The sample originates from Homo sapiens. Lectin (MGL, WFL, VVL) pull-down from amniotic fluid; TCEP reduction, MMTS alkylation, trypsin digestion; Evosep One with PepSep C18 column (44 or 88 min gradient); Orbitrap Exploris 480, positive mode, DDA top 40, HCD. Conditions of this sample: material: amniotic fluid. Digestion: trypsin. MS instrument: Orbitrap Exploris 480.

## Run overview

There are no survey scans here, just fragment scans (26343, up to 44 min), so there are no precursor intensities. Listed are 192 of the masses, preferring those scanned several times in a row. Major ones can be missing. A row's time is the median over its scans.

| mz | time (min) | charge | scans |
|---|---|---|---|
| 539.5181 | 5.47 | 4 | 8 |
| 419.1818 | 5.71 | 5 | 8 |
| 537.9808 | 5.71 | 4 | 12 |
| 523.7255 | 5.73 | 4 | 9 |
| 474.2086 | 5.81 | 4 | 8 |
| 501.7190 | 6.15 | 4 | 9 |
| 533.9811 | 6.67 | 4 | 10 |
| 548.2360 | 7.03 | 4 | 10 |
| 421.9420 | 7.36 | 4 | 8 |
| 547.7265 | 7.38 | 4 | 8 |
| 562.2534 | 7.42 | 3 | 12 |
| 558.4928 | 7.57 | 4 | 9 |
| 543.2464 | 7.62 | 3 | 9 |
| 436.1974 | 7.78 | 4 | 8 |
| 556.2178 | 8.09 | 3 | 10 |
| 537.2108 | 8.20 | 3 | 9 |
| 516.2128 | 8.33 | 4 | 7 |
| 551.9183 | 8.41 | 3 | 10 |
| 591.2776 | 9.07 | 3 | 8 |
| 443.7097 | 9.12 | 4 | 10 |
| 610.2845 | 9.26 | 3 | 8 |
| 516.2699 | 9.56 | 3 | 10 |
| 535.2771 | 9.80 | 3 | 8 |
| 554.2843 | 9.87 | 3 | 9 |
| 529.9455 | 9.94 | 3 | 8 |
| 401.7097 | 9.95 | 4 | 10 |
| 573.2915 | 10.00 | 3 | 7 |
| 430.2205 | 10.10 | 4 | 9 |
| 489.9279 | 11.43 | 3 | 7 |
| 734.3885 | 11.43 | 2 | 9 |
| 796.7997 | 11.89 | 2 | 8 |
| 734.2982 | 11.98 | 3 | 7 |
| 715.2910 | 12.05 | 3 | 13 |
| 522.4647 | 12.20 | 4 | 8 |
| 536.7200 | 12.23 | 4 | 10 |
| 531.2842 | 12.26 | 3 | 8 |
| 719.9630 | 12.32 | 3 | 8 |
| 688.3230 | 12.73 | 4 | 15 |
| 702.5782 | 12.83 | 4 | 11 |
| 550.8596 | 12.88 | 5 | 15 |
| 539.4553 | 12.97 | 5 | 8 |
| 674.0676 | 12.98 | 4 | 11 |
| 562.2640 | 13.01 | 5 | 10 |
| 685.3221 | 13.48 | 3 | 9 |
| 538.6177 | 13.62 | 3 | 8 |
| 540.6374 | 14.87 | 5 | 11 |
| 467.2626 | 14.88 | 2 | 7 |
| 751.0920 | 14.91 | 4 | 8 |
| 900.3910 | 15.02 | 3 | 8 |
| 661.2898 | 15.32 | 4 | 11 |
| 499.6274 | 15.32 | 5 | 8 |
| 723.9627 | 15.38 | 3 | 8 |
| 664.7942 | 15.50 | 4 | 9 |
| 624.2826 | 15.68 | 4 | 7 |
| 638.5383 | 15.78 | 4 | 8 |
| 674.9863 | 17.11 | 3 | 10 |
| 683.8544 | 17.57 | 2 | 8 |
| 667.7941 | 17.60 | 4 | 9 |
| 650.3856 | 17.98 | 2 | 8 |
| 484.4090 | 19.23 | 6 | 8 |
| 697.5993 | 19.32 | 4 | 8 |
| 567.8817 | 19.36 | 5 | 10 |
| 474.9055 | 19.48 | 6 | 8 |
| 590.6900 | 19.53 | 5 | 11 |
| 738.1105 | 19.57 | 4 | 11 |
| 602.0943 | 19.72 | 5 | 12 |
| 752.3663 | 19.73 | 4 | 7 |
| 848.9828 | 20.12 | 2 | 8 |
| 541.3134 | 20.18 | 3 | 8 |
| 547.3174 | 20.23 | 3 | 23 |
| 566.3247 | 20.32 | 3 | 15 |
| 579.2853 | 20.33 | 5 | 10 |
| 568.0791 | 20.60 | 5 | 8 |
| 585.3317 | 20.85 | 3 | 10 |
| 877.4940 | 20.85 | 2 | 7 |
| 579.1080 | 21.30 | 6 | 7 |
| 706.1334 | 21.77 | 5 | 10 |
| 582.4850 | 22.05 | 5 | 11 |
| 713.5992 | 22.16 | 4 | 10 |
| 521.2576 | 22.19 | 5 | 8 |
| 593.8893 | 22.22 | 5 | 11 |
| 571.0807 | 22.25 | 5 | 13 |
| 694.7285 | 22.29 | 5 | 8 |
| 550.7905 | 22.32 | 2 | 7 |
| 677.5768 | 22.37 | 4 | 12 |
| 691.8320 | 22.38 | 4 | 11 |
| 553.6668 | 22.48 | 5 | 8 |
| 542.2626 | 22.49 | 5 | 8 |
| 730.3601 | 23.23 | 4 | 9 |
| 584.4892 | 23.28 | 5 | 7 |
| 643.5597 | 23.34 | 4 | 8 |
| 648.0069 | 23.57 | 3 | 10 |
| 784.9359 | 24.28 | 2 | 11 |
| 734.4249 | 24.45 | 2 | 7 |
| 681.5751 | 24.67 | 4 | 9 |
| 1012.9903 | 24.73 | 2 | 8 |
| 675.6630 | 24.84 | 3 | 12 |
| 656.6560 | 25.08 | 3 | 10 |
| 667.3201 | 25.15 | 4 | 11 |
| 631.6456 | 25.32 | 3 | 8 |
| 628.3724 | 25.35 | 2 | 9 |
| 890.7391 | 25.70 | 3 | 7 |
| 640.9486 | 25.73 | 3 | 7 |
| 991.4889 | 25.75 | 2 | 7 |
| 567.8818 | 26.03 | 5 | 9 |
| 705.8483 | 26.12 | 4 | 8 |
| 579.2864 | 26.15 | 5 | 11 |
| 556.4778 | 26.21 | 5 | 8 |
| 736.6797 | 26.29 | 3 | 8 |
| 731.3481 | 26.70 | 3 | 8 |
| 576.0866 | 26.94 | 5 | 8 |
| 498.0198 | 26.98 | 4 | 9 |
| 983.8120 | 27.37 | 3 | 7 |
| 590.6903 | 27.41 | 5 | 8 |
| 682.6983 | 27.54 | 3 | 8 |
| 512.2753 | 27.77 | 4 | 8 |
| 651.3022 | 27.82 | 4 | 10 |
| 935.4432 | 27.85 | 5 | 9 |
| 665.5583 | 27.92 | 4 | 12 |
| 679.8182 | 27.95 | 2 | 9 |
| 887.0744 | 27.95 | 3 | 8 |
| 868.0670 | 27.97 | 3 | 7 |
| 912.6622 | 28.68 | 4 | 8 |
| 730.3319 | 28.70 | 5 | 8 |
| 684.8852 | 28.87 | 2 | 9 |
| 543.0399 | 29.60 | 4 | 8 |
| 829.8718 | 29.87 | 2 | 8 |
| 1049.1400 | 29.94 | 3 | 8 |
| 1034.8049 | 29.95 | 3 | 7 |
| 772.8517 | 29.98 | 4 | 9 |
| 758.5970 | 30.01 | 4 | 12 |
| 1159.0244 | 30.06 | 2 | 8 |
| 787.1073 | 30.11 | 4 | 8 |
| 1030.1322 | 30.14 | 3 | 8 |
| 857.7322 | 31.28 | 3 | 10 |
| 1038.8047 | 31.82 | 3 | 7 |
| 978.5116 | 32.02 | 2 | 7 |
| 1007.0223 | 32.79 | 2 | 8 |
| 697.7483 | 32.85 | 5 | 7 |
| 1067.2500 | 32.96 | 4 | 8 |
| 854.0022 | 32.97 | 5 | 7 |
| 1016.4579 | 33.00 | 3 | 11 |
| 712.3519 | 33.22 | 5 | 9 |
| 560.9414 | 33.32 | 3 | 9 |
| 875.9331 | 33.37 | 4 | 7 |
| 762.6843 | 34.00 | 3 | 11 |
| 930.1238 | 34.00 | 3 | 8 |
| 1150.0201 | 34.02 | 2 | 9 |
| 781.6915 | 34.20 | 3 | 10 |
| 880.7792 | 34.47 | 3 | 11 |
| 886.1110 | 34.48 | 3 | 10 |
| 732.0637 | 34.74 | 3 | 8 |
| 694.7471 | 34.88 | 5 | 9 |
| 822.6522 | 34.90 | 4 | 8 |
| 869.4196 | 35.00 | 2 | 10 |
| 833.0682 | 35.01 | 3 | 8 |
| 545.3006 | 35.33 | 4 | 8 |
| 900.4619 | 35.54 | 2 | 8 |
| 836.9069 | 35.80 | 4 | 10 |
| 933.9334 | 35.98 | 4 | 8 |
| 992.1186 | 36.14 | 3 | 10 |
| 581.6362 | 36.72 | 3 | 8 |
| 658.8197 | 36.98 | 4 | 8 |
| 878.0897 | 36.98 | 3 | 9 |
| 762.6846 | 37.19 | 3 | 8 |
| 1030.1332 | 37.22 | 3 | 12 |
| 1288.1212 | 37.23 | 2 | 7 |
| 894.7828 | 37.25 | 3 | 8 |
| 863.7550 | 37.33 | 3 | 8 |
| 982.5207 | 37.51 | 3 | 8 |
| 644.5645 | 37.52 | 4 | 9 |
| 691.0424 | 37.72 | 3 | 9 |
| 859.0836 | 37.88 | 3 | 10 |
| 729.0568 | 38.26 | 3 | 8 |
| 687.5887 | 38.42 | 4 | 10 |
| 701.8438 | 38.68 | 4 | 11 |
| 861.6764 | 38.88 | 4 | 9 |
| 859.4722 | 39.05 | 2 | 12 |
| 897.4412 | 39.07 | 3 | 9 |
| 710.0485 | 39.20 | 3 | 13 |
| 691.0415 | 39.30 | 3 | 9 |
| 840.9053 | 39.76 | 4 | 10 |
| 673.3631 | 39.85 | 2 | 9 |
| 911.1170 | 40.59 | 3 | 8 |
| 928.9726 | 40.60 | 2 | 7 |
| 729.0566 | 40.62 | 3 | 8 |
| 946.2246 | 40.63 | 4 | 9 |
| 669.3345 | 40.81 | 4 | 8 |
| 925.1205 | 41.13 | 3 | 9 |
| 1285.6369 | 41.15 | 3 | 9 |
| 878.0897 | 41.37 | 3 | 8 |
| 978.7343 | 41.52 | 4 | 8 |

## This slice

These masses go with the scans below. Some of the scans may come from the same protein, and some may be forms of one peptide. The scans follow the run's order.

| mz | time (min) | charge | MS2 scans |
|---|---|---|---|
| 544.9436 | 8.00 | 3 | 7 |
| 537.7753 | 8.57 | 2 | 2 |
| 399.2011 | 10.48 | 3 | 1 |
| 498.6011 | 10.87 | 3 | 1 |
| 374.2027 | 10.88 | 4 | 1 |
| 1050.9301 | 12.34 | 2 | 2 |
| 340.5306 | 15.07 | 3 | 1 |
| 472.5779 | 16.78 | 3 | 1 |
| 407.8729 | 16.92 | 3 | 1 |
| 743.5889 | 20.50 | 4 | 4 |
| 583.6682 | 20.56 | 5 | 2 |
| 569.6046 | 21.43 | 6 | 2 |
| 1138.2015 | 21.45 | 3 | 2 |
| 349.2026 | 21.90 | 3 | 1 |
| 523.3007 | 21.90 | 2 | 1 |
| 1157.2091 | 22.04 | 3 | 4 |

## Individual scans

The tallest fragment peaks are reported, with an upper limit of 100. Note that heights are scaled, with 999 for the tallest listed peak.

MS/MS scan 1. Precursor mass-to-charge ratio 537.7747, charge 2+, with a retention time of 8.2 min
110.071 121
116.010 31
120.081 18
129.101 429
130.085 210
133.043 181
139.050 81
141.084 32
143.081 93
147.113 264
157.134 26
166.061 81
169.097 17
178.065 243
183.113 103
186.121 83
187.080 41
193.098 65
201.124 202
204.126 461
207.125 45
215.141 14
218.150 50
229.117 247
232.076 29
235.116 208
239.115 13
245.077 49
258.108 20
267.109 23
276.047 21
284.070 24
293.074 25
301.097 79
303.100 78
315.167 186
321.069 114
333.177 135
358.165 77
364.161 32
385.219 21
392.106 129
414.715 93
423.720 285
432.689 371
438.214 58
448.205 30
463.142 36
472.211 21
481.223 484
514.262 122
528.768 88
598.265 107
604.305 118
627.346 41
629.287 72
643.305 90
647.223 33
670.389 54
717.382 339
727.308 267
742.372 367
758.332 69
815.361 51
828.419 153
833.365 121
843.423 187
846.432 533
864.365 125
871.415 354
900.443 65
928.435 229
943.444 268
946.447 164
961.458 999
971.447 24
Best hit: LDELRDEGK (high)
What each peak is: 147.113 -> y1, 333.177 -> y3, 448.205 -> y4, 604.305 -> y5, 717.382 -> y6, 846.432 -> y7, 423.720 -> y7(2+), 961.458 -> y8, 229.117 -> b2, 358.165 -> b3, 627.346 -> b5, 742.372 -> b6, 871.415 -> b7, 928.435 -> b8, 129.101 -> y1-H2O, 130.085 -> y1-NH3, 315.167 -> y3-H2O, 828.419 -> y7-H2O, 414.715 -> y7-H2O(2+), 943.444 -> y8-H2O, 201.124 -> a2, 843.423 -> a7, 900.443 -> a8, 528.768 -> parent-H2O(2+), 245.077 -> int(DE), 385.219 -> int(LRD), 514.262 -> int(DELR)

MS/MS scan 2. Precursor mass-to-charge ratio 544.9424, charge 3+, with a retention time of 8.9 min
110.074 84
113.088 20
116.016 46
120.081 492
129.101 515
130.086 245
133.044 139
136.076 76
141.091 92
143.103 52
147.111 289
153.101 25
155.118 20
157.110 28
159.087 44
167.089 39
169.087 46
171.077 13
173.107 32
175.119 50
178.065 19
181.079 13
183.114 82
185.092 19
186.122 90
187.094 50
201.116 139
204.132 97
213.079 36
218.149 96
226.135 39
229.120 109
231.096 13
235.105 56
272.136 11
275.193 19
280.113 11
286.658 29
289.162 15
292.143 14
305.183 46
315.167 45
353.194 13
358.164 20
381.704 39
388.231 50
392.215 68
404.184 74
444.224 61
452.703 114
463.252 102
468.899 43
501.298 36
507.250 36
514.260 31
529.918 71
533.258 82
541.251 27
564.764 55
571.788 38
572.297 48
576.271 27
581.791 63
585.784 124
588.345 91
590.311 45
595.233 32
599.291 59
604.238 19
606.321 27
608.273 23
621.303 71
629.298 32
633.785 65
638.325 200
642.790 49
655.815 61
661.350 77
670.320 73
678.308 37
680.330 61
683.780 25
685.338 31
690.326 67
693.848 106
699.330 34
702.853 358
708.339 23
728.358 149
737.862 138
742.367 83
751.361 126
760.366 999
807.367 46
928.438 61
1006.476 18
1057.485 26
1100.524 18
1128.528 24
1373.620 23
Against scan 1, this peptide measures about 558.27 Da heavier. Shared peaks include scan 1's b2, b3, b6, b8 and y1. Shifted by that mass, divided by the ion's charge: scan 1's y4 to 1006.476 (y9 here), y7(2+) to 702.853 (y12(2+) here).
Best hit: LDELRDEGK[Glutaryl]ASSAK (fairly high)
What each peak is: 147.111 -> y1, 218.149 -> y2, 305.183 -> y3, 392.215 -> y4, 463.252 -> y5, 353.194 -> y6(2+), 381.704 -> y7(2+), 1006.476 -> y9, 581.791 -> y10(2+), 638.325 -> y11(2+), 702.853 -> y12(2+), 760.366 -> y13(2+), 507.250 -> y13(3+), 229.120 -> b2, 358.164 -> b3, 742.367 -> b6, 928.438 -> b8, 585.784 -> b9(2+), 621.303 -> b10(2+), 708.339 -> b12(2+), 129.101 -> y1-H2O, 130.086 -> y1-NH3, 693.848 -> y12-H2O(2+), 751.361 -> y13-H2O(2+), 655.815 -> b11-H2O(2+), 699.330 -> b12-H2O(2+), 272.136 -> int(RD), 514.260 -> int(DELR)

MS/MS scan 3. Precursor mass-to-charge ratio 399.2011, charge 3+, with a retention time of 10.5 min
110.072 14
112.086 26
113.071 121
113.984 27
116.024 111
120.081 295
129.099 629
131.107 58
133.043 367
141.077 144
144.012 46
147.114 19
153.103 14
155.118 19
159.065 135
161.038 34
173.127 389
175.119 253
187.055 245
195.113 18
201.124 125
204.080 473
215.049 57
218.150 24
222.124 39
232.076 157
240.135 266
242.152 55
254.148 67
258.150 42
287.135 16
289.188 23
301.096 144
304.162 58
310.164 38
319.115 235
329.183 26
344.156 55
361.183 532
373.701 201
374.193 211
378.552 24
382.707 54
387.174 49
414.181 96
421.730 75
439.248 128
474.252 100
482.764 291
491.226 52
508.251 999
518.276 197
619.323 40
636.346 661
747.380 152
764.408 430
Best hit: C[Carbamidomethyl]ASLQKFGER (low) / C[Carbamidomethyl]ASIQKFGER (low)
What each peak is for the first candidate: 175.119 -> y1, 304.162 -> y2, 361.183 -> y3, 508.251 -> y4, 636.346 -> y5, 764.408 -> y6, 382.707 -> y6(2+), 439.248 -> y7(2+), 482.764 -> y8(2+), 232.076 -> b2, 287.135 -> y2-NH3, 344.156 -> y3-NH3, 491.226 -> y4-NH3, 619.323 -> y5-NH3, 310.164 -> y5-NH3(2+), 747.380 -> y6-NH3, 373.701 -> y6-H2O(2+), 374.193 -> y6-NH3(2+), 474.252 -> y8-NH3(2+), 301.096 -> b3-H2O, 414.181 -> b4-H2O, 133.043 -> a1, 204.080 -> a2, 173.127 -> int(SL-CO), 201.124 -> int(SL), 242.152 -> int(LQ), 329.183 -> int(SLQ), 112.086 -> imm R-NH3, 120.081 -> imm F

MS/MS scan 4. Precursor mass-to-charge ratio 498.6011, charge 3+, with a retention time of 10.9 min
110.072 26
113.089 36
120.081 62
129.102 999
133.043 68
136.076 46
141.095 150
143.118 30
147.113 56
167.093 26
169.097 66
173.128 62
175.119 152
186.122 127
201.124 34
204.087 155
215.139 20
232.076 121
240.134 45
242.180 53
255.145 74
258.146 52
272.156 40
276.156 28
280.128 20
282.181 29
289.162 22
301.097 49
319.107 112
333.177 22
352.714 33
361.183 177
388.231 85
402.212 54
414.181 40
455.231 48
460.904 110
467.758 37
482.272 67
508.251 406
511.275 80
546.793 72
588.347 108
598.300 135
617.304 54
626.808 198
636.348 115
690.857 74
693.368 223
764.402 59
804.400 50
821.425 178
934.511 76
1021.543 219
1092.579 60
Best hit: LKC[Carbamidomethyl]ASLQK[Carbamidomethyl]FGER (medium)
What each peak is: 175.119 -> y1, 361.183 -> y3, 508.251 -> y4, 693.368 -> y5, 821.425 -> y6, 934.511 -> y7, 467.758 -> y7(2+), 1021.543 -> y8, 511.275 -> y8(2+), 1092.579 -> y9, 546.793 -> y9(2+), 626.808 -> y10(2+), 690.857 -> y11(2+), 460.904 -> y11(3+), 402.212 -> b3, 804.400 -> y6-NH3, 301.097 -> int(C[Carbamidomethyl]AS-H2O), 319.107 -> int(C[Carbamidomethyl]AS), 120.081 -> imm F, 133.043 -> imm C(cam)

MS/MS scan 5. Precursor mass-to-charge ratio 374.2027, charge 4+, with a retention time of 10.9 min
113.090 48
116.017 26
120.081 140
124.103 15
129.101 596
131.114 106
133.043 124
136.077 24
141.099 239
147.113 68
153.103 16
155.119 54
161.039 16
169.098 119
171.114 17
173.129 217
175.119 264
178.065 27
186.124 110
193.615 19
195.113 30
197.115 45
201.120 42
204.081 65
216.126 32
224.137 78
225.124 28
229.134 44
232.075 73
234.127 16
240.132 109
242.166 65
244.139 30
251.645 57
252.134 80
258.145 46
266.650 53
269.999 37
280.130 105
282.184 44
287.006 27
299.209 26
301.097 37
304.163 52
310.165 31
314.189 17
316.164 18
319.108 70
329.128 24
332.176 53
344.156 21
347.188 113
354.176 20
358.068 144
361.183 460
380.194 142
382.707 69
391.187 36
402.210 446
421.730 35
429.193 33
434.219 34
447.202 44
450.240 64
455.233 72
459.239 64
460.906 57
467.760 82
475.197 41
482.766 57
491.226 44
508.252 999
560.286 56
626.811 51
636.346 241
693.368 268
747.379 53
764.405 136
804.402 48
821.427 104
Best hit: [Carbamidomethyl]-LKC[Carbamidomethyl]ASLQKFGER (very low) / LK[Carbamidomethyl]C[Carbamidomethyl]ASLQKFGER (very low) / LKC[Carbamidomethyl]ASLQK[Carbamidomethyl]FGER (very low)
What each peak is for the first candidate: 175.119 -> y1, 304.163 -> y2, 361.183 -> y3, 508.252 -> y4, 636.346 -> y5, 764.405 -> y6, 382.707 -> y6(2+), 482.766 -> y8(2+), 171.114 -> b1, 299.209 -> b2, 459.239 -> b3, 344.156 -> y3-NH3, 491.226 -> y4-NH3, 310.165 -> y5-NH3(2+), 747.379 -> y6-NH3, 282.184 -> b2-NH3, 301.097 -> int(C[Carbamidomethyl]AS-H2O), 319.108 -> int(C[Carbamidomethyl]AS), 447.202 -> int(KC[Carbamidomethyl]AS), 120.081 -> imm F, 133.043 -> imm C(cam)

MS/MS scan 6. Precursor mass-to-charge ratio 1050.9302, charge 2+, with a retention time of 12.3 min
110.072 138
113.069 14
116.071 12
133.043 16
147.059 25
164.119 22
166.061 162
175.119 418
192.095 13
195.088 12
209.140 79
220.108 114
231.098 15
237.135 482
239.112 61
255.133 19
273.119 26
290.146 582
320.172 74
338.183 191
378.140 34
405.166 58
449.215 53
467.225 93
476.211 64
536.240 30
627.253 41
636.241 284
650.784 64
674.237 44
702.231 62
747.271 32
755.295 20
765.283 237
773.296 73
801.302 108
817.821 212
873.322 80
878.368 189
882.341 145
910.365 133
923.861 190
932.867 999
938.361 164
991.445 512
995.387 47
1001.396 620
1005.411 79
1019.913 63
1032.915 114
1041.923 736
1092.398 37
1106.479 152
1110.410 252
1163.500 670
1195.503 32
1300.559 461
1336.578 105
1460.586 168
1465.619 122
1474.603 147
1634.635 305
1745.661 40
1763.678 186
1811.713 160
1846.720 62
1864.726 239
Best hit: VHTEC[Carbamidomethyl]C[Propionamide]HGDLLEC[Carbamidomethyl]ADDR (fairly high)
What each peak is: 175.119 -> y1, 290.146 -> y2, 476.211 -> y4, 636.241 -> y5, 765.283 -> y6, 878.368 -> y7, 991.445 -> y8, 1106.479 -> y9, 1163.500 -> y10, 1300.559 -> y11, 650.784 -> y11(2+), 1474.603 -> y12, 1634.635 -> y13, 817.821 -> y13(2+), 1763.678 -> y14, 882.341 -> y14(2+), 1864.726 -> y15, 932.867 -> y15(2+), 1001.396 -> y16(2+), 237.135 -> b2, 338.183 -> b3, 467.225 -> b4, 627.253 -> b5, 801.302 -> b6, 938.361 -> b7, 995.387 -> b8, 1110.410 -> b9, 1336.578 -> b11, 1465.619 -> b12, 1811.713 -> b15, 273.119 -> y2-NH3, 747.271 -> y6-H2O, 1745.661 -> y14-H2O, 1846.720 -> y15-H2O, 923.861 -> y15-H2O(2+), 320.172 -> b3-H2O, 449.215 -> b4-H2O, 1092.398 -> b9-H2O, 209.140 -> a2, 910.365 -> a7, 1041.923 -> parent-H2O(2+), 195.088 -> int(HG), 231.098 -> int(TE), 239.112 -> int(HT), 110.072 -> imm H, 133.043 -> imm C(cam)

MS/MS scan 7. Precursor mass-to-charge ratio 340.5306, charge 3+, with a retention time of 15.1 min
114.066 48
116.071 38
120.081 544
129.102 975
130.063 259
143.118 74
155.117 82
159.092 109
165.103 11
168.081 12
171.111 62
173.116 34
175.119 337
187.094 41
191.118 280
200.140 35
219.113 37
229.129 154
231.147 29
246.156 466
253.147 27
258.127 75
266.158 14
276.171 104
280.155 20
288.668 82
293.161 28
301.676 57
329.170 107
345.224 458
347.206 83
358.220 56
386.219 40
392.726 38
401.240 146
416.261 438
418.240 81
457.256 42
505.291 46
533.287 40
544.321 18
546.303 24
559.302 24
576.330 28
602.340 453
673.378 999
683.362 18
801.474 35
Best hit: AFKAWAVAR (high)
What each peak is: 175.119 -> y1, 246.156 -> y2, 345.224 -> y3, 173.116 -> y3(2+), 416.261 -> y4, 602.340 -> y5, 301.676 -> y5(2+), 673.378 -> y6, 801.474 -> y7, 401.240 -> y7(2+), 219.113 -> b2, 347.206 -> b3, 418.240 -> b4, 229.129 -> y2-NH3, 293.161 -> y5-NH3(2+), 392.726 -> y7-NH3(2+), 165.103 -> b3-H2O(2+), 191.118 -> a2, 143.118 -> int(AV-CO), 171.111 -> int(AV), 200.140 -> int(KA), 276.171 -> int(FK), 386.219 -> int(KAW), 457.256 -> int(KAWA), 533.287 -> int(FKAW), 120.081 -> imm F, 159.092 -> imm W

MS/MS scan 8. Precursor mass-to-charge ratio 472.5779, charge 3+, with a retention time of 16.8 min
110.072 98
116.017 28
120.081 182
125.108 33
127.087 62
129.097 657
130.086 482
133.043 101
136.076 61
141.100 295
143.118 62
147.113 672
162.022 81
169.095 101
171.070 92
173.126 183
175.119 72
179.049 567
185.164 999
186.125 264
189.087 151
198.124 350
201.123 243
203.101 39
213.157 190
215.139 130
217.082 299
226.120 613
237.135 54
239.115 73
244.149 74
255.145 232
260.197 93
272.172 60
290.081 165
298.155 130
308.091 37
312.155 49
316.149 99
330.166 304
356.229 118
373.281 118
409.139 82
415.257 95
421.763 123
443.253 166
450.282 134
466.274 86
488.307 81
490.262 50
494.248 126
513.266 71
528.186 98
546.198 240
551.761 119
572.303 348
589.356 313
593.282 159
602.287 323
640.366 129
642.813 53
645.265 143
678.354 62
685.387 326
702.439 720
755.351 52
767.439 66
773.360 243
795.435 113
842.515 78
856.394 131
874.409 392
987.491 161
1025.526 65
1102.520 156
Best hit: LVTDLTKVHTEC[Carbamidomethyl] (high)
What each peak is: 179.049 -> y1, 308.091 -> y2, 409.139 -> y3, 546.198 -> y4, 645.265 -> y5, 773.360 -> y6, 874.409 -> y7, 987.491 -> y8, 494.248 -> y8(2+), 1102.520 -> y9, 551.761 -> y9(2+), 602.287 -> y10(2+), 213.157 -> b2, 290.081 -> y2-H2O, 528.186 -> y4-H2O, 755.351 -> y6-H2O, 856.394 -> y7-H2O, 593.282 -> y10-H2O(2+), 642.813 -> y11-H2O(2+), 185.164 -> a2, 312.155 -> int(TDL-H2O), 316.149 -> int(VTD), 330.166 -> int(TDL), 466.274 -> int(TKVH), 110.072 -> imm H, 133.043 -> imm C(cam)

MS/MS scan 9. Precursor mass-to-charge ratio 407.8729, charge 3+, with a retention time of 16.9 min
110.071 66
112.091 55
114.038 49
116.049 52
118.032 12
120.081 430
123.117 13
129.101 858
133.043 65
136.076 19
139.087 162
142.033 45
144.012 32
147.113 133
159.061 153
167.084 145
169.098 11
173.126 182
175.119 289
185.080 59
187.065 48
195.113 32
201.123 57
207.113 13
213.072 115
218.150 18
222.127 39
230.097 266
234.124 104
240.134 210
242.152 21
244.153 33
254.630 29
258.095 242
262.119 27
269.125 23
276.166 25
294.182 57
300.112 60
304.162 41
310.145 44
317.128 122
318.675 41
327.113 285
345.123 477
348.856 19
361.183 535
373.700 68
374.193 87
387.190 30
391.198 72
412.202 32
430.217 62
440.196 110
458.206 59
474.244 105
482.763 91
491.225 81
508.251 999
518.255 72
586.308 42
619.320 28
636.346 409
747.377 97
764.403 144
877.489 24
Best hit: [Delta:H(2)C(2)]-C[Carbamidomethyl]ASLQKFGER (low) / [Delta:H(2)C(2)]-C[Carbamidomethyl]ASIQKFGER (low)
What each peak is for the first candidate: 175.119 -> y1, 304.162 -> y2, 361.183 -> y3, 508.251 -> y4, 254.630 -> y4(2+), 636.346 -> y5, 318.675 -> y5(2+), 764.403 -> y6, 877.489 -> y7, 482.763 -> y8(2+), 345.123 -> b3, 458.206 -> b4, 491.225 -> y4-NH3, 619.320 -> y5-NH3, 747.377 -> y6-NH3, 373.700 -> y6-H2O(2+), 374.193 -> y6-NH3(2+), 327.113 -> b3-H2O, 440.196 -> b4-H2O, 159.061 -> a1, 230.097 -> a2, 317.128 -> a3, 201.123 -> int(SL), 242.152 -> int(LQ), 120.081 -> imm F, 133.043 -> imm C(cam)

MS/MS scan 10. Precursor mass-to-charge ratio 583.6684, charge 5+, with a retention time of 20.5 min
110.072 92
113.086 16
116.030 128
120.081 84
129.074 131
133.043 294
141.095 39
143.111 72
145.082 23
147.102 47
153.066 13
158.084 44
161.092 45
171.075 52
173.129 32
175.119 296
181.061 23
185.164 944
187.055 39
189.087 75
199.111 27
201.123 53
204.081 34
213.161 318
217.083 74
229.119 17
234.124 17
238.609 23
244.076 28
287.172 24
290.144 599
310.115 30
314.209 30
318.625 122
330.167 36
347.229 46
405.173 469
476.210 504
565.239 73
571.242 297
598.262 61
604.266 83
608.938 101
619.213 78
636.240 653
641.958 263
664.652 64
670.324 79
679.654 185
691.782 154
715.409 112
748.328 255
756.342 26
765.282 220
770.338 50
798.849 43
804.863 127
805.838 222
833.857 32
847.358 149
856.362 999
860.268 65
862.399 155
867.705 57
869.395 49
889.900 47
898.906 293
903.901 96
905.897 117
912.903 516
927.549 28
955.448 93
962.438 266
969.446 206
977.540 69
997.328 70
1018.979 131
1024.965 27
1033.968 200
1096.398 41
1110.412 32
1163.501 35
Best hit: LVTDLTK[Carbamidomethyl]VHTEC[Carbamidomethyl]C[Carbamidomethyl]HGDLLEC[Carbamidomethyl]ADDR (low) / LVTDLTKVHTEC[Carbamidomethyl]C[Carbamidomethyl]H[Carbamidomethyl]GDLLEC[Carbamidomethyl]ADDR (very low) / LVTDLTKVH[Carbamidomethyl]TEC[Carbamidomethyl]C[Carbamidomethyl]HGDLLEC[Carbamidomethyl]ADDR (very low) / LVTD[Carbamidomethyl]LTKVHTEC[Carbamidomethyl]C[Carbamidomethyl]HGDLLEC[Carbamidomethyl]ADDR (very low)
What each peak is for the first candidate: 175.119 -> y1, 290.144 -> y2, 405.173 -> y3, 476.210 -> y4, 238.609 -> y4(2+), 636.240 -> y5, 318.625 -> y5(2+), 765.282 -> y6, 1163.501 -> y10, 867.705 -> y21(3+), 213.161 -> b2, 314.209 -> b3, 927.549 -> b8, 962.438 -> b16(2+), 641.958 -> b16(3+), 1018.979 -> b17(2+), 679.654 -> b17(3+), 619.213 -> y5-NH3, 310.115 -> y5-NH3(2+), 185.164 -> a2, 173.129 -> int(VT-CO), 189.087 -> int(TD-CO), 201.123 -> int(VT), 217.083 -> int(TD), 229.119 -> int(DL), 287.172 -> int(TK[Carbamidomethyl]), 330.167 -> int(TDL), 110.072 -> imm H, 133.043 -> imm C(cam)

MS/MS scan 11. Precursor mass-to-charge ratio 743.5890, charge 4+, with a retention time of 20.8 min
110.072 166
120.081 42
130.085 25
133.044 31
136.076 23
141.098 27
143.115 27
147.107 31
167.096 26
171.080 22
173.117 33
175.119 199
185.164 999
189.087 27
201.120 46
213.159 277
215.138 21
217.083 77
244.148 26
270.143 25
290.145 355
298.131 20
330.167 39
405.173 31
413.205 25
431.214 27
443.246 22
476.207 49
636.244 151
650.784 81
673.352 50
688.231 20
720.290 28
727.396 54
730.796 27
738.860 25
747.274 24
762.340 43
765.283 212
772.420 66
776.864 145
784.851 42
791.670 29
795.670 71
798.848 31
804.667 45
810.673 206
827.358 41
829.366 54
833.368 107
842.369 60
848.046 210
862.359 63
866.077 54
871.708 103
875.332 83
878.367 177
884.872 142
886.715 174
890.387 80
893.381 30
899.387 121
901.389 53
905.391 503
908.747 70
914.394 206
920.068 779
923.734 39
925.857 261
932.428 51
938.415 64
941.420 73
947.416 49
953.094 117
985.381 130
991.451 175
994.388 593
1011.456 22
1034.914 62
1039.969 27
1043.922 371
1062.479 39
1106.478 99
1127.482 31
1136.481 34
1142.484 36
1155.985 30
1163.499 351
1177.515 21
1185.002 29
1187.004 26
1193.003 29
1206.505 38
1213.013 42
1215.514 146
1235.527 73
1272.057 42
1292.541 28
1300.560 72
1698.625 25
Compared with scan 6, this peptide measures about 870.48 Da heavier. Recurring here: that scan's y5, y6, y7, y8, y9, y10, y11 and y11(2+).
Best hit: LVTDLTK[Glutaryl]VHTEC[Carbamidomethyl]C[Carbamidomethyl]HGDLLEC[Carbamidomethyl]ADDR (fairly high)
What each peak is: 175.119 -> y1, 290.145 -> y2, 405.173 -> y3, 476.207 -> y4, 636.244 -> y5, 765.283 -> y6, 878.367 -> y7, 991.451 -> y8, 1106.478 -> y9, 1163.499 -> y10, 1300.560 -> y11, 650.784 -> y11(2+), 730.796 -> y12(2+), 875.332 -> y14(2+), 925.857 -> y15(2+), 994.388 -> y16(2+), 1043.922 -> y17(2+), 1215.514 -> y19(2+), 810.673 -> y19(3+), 1272.057 -> y20(2+), 886.715 -> y21(3+), 213.159 -> b2, 443.246 -> b7(2+), 747.274 -> y6-H2O, 985.381 -> y16-H2O(2+), 1034.914 -> y17-H2O(2+), 1155.985 -> y18-H2O(2+), 1206.505 -> y19-H2O(2+), 185.164 -> a2, 189.087 -> int(TD-CO), 215.138 -> int(LT), 217.083 -> int(TD), 330.167 -> int(TDL), 431.214 -> int(TDLT), 110.072 -> imm H, 133.044 -> imm C(cam)

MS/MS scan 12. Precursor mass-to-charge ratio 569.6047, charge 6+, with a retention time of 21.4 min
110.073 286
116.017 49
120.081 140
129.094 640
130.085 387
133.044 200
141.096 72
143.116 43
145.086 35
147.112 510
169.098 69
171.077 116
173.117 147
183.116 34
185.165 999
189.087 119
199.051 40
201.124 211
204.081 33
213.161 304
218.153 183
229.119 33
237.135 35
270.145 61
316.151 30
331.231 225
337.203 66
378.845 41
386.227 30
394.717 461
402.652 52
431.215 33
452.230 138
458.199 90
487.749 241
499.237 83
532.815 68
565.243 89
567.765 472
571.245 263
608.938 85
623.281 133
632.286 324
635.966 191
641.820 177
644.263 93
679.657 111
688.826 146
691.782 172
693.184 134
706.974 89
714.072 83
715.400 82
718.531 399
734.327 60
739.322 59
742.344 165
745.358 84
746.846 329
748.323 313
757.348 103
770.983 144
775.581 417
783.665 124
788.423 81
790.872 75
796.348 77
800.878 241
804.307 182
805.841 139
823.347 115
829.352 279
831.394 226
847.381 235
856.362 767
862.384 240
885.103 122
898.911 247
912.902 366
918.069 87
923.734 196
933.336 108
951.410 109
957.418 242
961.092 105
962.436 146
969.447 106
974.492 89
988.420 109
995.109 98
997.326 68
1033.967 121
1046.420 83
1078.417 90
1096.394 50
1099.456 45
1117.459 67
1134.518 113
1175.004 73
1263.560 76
Best hit: no reliable match

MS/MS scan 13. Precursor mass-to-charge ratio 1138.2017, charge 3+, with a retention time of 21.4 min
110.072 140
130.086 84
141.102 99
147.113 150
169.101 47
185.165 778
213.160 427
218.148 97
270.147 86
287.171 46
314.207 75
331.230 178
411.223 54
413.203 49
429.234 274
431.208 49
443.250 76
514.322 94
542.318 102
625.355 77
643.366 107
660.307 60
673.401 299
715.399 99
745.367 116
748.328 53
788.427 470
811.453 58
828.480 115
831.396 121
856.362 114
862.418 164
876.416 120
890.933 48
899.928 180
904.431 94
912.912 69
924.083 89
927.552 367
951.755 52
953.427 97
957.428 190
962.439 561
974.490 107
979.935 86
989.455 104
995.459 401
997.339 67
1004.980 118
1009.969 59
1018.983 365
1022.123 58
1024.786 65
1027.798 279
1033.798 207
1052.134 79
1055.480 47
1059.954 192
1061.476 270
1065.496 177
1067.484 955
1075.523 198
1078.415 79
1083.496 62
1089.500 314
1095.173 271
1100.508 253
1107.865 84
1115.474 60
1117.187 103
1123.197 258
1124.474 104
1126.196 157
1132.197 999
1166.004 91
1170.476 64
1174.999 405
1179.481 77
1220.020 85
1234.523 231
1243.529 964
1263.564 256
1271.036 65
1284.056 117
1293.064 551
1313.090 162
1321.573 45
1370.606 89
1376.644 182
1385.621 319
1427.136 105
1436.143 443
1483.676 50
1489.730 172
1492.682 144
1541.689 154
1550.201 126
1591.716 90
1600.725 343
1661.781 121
Relative to scan 8, the neutral mass is about 1996.87 Da heavier. Shared peaks include that scan's b2. Moved by the same mass, divided by the ion's charge: scan 8's y8(2+) to 1492.682 (y25(2+) here), y9(2+) to 1550.201 (y26(2+) here), y10(2+) to 1600.725 (y27(2+) here).
Best hit: LVTDLTK[Carbamidomethyl]VHTEC[Carbamidomethyl]C[Carbamidomethyl]HGDLLEC[Carbamidomethyl]ADDRADLAK (fairly high)
What each peak is: 147.113 -> y1, 218.148 -> y2, 673.401 -> y6, 788.427 -> y7, 974.490 -> y9, 1263.564 -> y11, 1376.644 -> y12, 1489.730 -> y13, 745.367 -> y13(2+), 1661.781 -> y15, 831.396 -> y15(2+), 899.928 -> y16(2+), 979.935 -> y17(2+), 1059.954 -> y18(2+), 1124.474 -> y19(2+), 1174.999 -> y20(2+), 1243.529 -> y21(2+), 1293.064 -> y22(2+), 1385.621 -> y23(2+), 1436.143 -> y24(2+), 1492.682 -> y25(2+), 1550.201 -> y26(2+), 1033.798 -> y26(3+), 1600.725 -> y27(2+), 1067.484 -> y27(3+), 1100.508 -> y28(3+), 213.160 -> b2, 314.207 -> b3, 429.234 -> b4, 542.318 -> b5, 643.366 -> b6, 828.480 -> b7, 927.552 -> b8, 876.416 -> b14(2+), 962.439 -> b16(2+), 1018.983 -> b17(2+), 1075.523 -> b18(2+), 1313.090 -> b22(2+), 1370.606 -> b23(2+), 1541.689 -> b26(2+), 130.086 -> y1-NH3, 1115.474 -> y19-H2O(2+), 1166.004 -> y20-H2O(2+), 1234.523 -> y21-H2O(2+), 1284.056 -> y22-H2O(2+), 1427.136 -> y24-H2O(2+), 1483.676 -> y25-H2O(2+), 1591.716 -> y27-H2O(2+), 411.223 -> b4-H2O, 625.355 -> b6-H2O, 811.453 -> b7-NH3, 953.427 -> b16-H2O(2+), 1009.969 -> b17-H2O(2+), 185.165 -> a2, 514.322 -> a5, 1132.197 -> parent-H2O(3+), 287.171 -> int(TK[Carbamidomethyl]), 110.072 -> imm H

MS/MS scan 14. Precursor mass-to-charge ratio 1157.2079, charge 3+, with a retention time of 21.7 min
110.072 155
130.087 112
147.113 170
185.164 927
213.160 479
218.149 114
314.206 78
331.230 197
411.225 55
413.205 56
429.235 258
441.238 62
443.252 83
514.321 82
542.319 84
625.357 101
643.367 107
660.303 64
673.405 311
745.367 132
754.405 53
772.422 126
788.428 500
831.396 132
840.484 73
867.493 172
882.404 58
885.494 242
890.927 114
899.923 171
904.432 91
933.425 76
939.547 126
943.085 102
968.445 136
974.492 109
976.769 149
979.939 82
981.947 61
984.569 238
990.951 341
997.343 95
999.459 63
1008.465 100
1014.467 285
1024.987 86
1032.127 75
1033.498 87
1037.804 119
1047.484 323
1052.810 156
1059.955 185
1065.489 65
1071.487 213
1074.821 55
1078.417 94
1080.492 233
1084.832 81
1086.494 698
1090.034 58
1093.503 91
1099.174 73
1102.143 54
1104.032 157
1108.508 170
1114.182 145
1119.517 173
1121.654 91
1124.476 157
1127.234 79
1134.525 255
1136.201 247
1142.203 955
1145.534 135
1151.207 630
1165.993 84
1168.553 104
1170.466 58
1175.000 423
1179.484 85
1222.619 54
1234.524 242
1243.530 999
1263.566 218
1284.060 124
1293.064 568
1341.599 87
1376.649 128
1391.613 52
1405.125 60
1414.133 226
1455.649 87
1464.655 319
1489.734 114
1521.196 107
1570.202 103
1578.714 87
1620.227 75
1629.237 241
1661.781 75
Compared with scan 13, this peptide measures about 57.02 Da heavier. The peaks in common include that scan's y15(2+), y16(2+), y17(2+), y18(2+), y19(2+), y20(2+), y21(2+) and y22(2+). Shifted by that mass, divided by the ion's charge: scan 13's b7 to 885.494, b8 to 984.569, b16(2+) to 990.951, b17(2+) to 1047.484, b18(2+) to 1104.032.
Best hit: LVTDLTK[Glutaryl]VHTEC[Carbamidomethyl]C[Carbamidomethyl]HGDLLEC[Carbamidomethyl]ADDRADLAK (fairly high)
What each peak is: 147.113 -> y1, 218.149 -> y2, 673.405 -> y6, 788.428 -> y7, 974.492 -> y9, 1134.525 -> y10, 1263.566 -> y11, 1376.649 -> y12, 1489.734 -> y13, 745.367 -> y13(2+), 1661.781 -> y15, 831.396 -> y15(2+), 899.923 -> y16(2+), 979.939 -> y17(2+), 1059.955 -> y18(2+), 1124.476 -> y19(2+), 1175.000 -> y20(2+), 1243.530 -> y21(2+), 1293.064 -> y22(2+), 1414.133 -> y23(2+), 1464.655 -> y24(2+), 1521.196 -> y25(2+), 1578.714 -> y26(2+), 1052.810 -> y26(3+), 1629.237 -> y27(2+), 1086.494 -> y27(3+), 1119.517 -> y28(3+), 213.160 -> b2, 314.206 -> b3, 429.235 -> b4, 542.319 -> b5, 643.367 -> b6, 885.494 -> b7, 443.252 -> b7(2+), 984.569 -> b8, 933.425 -> b15(2+), 990.951 -> b16(2+), 1047.484 -> b17(2+), 1104.032 -> b18(2+), 1168.553 -> b19(2+), 1341.599 -> b22(2+), 1570.202 -> b26(2+), 130.087 -> y1-NH3, 890.927 -> y16-H2O(2+), 1165.993 -> y20-H2O(2+), 1234.524 -> y21-H2O(2+), 1405.125 -> y23-H2O(2+), 1455.649 -> y24-H2O(2+), 1620.227 -> y27-H2O(2+), 411.225 -> b4-H2O, 625.357 -> b6-H2O, 981.947 -> b16-H2O(2+), 185.164 -> a2, 514.321 -> a5, 1151.207 -> parent-H2O(3+), 110.072 -> imm H

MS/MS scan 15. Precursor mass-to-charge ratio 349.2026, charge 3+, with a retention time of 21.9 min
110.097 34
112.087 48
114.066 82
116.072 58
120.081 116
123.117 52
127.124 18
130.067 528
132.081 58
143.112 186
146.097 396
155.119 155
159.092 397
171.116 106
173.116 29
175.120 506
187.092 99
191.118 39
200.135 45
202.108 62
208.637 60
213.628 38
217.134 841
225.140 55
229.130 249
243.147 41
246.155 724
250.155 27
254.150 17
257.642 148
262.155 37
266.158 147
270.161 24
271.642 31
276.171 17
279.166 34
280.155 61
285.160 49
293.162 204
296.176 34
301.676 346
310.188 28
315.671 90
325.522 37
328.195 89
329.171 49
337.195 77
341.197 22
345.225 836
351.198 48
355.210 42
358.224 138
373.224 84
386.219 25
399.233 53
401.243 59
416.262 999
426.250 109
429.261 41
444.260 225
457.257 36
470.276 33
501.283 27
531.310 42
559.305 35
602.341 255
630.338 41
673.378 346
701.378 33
Against scan 7, the neutral mass is about 26.02 Da heavier. The peaks in common include scan 7's y2, y3, y3(2+), y4, y5, y5(2+), y6 and y7(2+). Shifted by that mass: that scan's b3 to 373.224, b4 to 444.260.
Best hit: [Delta:H(2)C(2)]-AFKAWAVAR (fairly high)
What each peak is: 175.120 -> y1, 246.155 -> y2, 345.225 -> y3, 173.116 -> y3(2+), 416.262 -> y4, 208.637 -> y4(2+), 602.341 -> y5, 301.676 -> y5(2+), 673.378 -> y6, 337.195 -> y6(2+), 401.243 -> y7(2+), 373.224 -> b3, 444.260 -> b4, 630.338 -> b5, 315.671 -> b5(2+), 701.378 -> b6, 351.198 -> b6(2+), 229.130 -> y2-NH3, 328.195 -> y3-NH3, 399.233 -> y4-NH3, 293.162 -> y5-NH3(2+), 355.210 -> b3-H2O, 426.250 -> b4-H2O, 213.628 -> b4-H2O(2+), 217.134 -> a2, 276.171 -> int(FK), 386.219 -> int(KAW), 457.257 -> int(KAWA), 112.087 -> imm R-NH3, 120.081 -> imm F, 159.092 -> imm W

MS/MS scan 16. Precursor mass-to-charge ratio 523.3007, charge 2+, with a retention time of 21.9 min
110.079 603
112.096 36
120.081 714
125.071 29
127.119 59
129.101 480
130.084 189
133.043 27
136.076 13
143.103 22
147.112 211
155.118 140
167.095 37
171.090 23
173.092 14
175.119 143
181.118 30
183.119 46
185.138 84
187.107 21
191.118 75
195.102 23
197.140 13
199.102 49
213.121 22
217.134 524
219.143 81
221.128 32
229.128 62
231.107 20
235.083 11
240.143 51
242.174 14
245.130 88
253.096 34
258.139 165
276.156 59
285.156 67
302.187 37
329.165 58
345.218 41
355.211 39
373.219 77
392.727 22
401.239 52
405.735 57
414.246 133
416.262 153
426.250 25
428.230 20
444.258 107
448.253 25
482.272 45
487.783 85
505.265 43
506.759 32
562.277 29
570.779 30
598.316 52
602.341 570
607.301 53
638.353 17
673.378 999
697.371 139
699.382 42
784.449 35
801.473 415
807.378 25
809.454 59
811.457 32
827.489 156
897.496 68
Best hit: [Delta:H(2)C(2)]-AFKAWAVAR (very low)
What each peak is: 175.119 -> y1, 416.262 -> y4, 602.341 -> y5, 673.378 -> y6, 801.473 -> y7, 401.239 -> y7(2+), 245.130 -> b2, 373.219 -> b3, 444.258 -> b4, 229.128 -> y2-NH3, 784.449 -> y7-NH3, 392.727 -> y7-NH3(2+), 355.211 -> b3-H2O, 426.250 -> b4-H2O, 217.134 -> a2, 428.230 -> int(AWAV), 120.081 -> imm F

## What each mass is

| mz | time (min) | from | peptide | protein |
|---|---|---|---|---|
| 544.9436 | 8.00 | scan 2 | LDELRDEGK[Glutaryl]ASSAK | ALB |
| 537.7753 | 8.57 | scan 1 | LDELRDEGK | ALB |
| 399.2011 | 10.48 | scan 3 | C[Carbamidomethyl]ASLQKFGER (I or L uncertain) | ALB |
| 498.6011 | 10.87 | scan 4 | LKC[Carbamidomethyl]ASLQK[Carbamidomethyl]FGER (uncertain) | ALB, if the peptide is right |
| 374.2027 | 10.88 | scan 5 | [Carbamidomethyl]-LKC[Carbamidomethyl]ASLQKFGER (only a guess) | ALB, if the peptide is right |
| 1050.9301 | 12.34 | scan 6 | VHTEC[Carbamidomethyl]C[Propionamide]HGDLLEC[Carbamidomethyl]ADDR | ALB |
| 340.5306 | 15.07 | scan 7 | AFKAWAVAR | ALB |
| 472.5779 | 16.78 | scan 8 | LVTDLTKVHTEC[Carbamidomethyl] | ALB |
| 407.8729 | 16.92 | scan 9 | [Delta:H(2)C(2)]-C[Carbamidomethyl]ASLQKFGER (I or L uncertain) | ALB |
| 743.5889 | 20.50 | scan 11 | LVTDLTK[Glutaryl]VHTEC[Carbamidomethyl]C[Carbamidomethyl]HGDLLEC[Carbamidomethyl]ADDR | ALB |
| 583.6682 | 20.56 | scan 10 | LVTDLTK[Carbamidomethyl]VHTEC[Carbamidomethyl]C[Carbamidomethyl]HGDLLEC[Carbamidomethyl]ADDR (only a guess) | ALB, if the peptide is right |
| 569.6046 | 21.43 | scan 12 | unassigned | - |
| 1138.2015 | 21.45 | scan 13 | LVTDLTK[Carbamidomethyl]VHTEC[Carbamidomethyl]C[Carbamidomethyl]HGDLLEC[Carbamidomethyl]ADDRADLAK | ALB |
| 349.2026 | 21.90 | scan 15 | [Delta:H(2)C(2)]-AFKAWAVAR | ALB |
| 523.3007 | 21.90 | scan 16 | [Delta:H(2)C(2)]-AFKAWAVAR (only a guess) | ALB, if the peptide is right |
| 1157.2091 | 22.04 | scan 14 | LVTDLTK[Glutaryl]VHTEC[Carbamidomethyl]C[Carbamidomethyl]HGDLLEC[Carbamidomethyl]ADDRADLAK | ALB |

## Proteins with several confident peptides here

- Scans 1, 2, 3, 6, 7, 8, 9, 11, 13, 14 and 15: 8 peptides of Albumin (ALB, P02768). These scans cover residues 206-219, 224-242 and 258-286 of its 609 residues. Scans 4, 5, 10 and 16 may belong here too.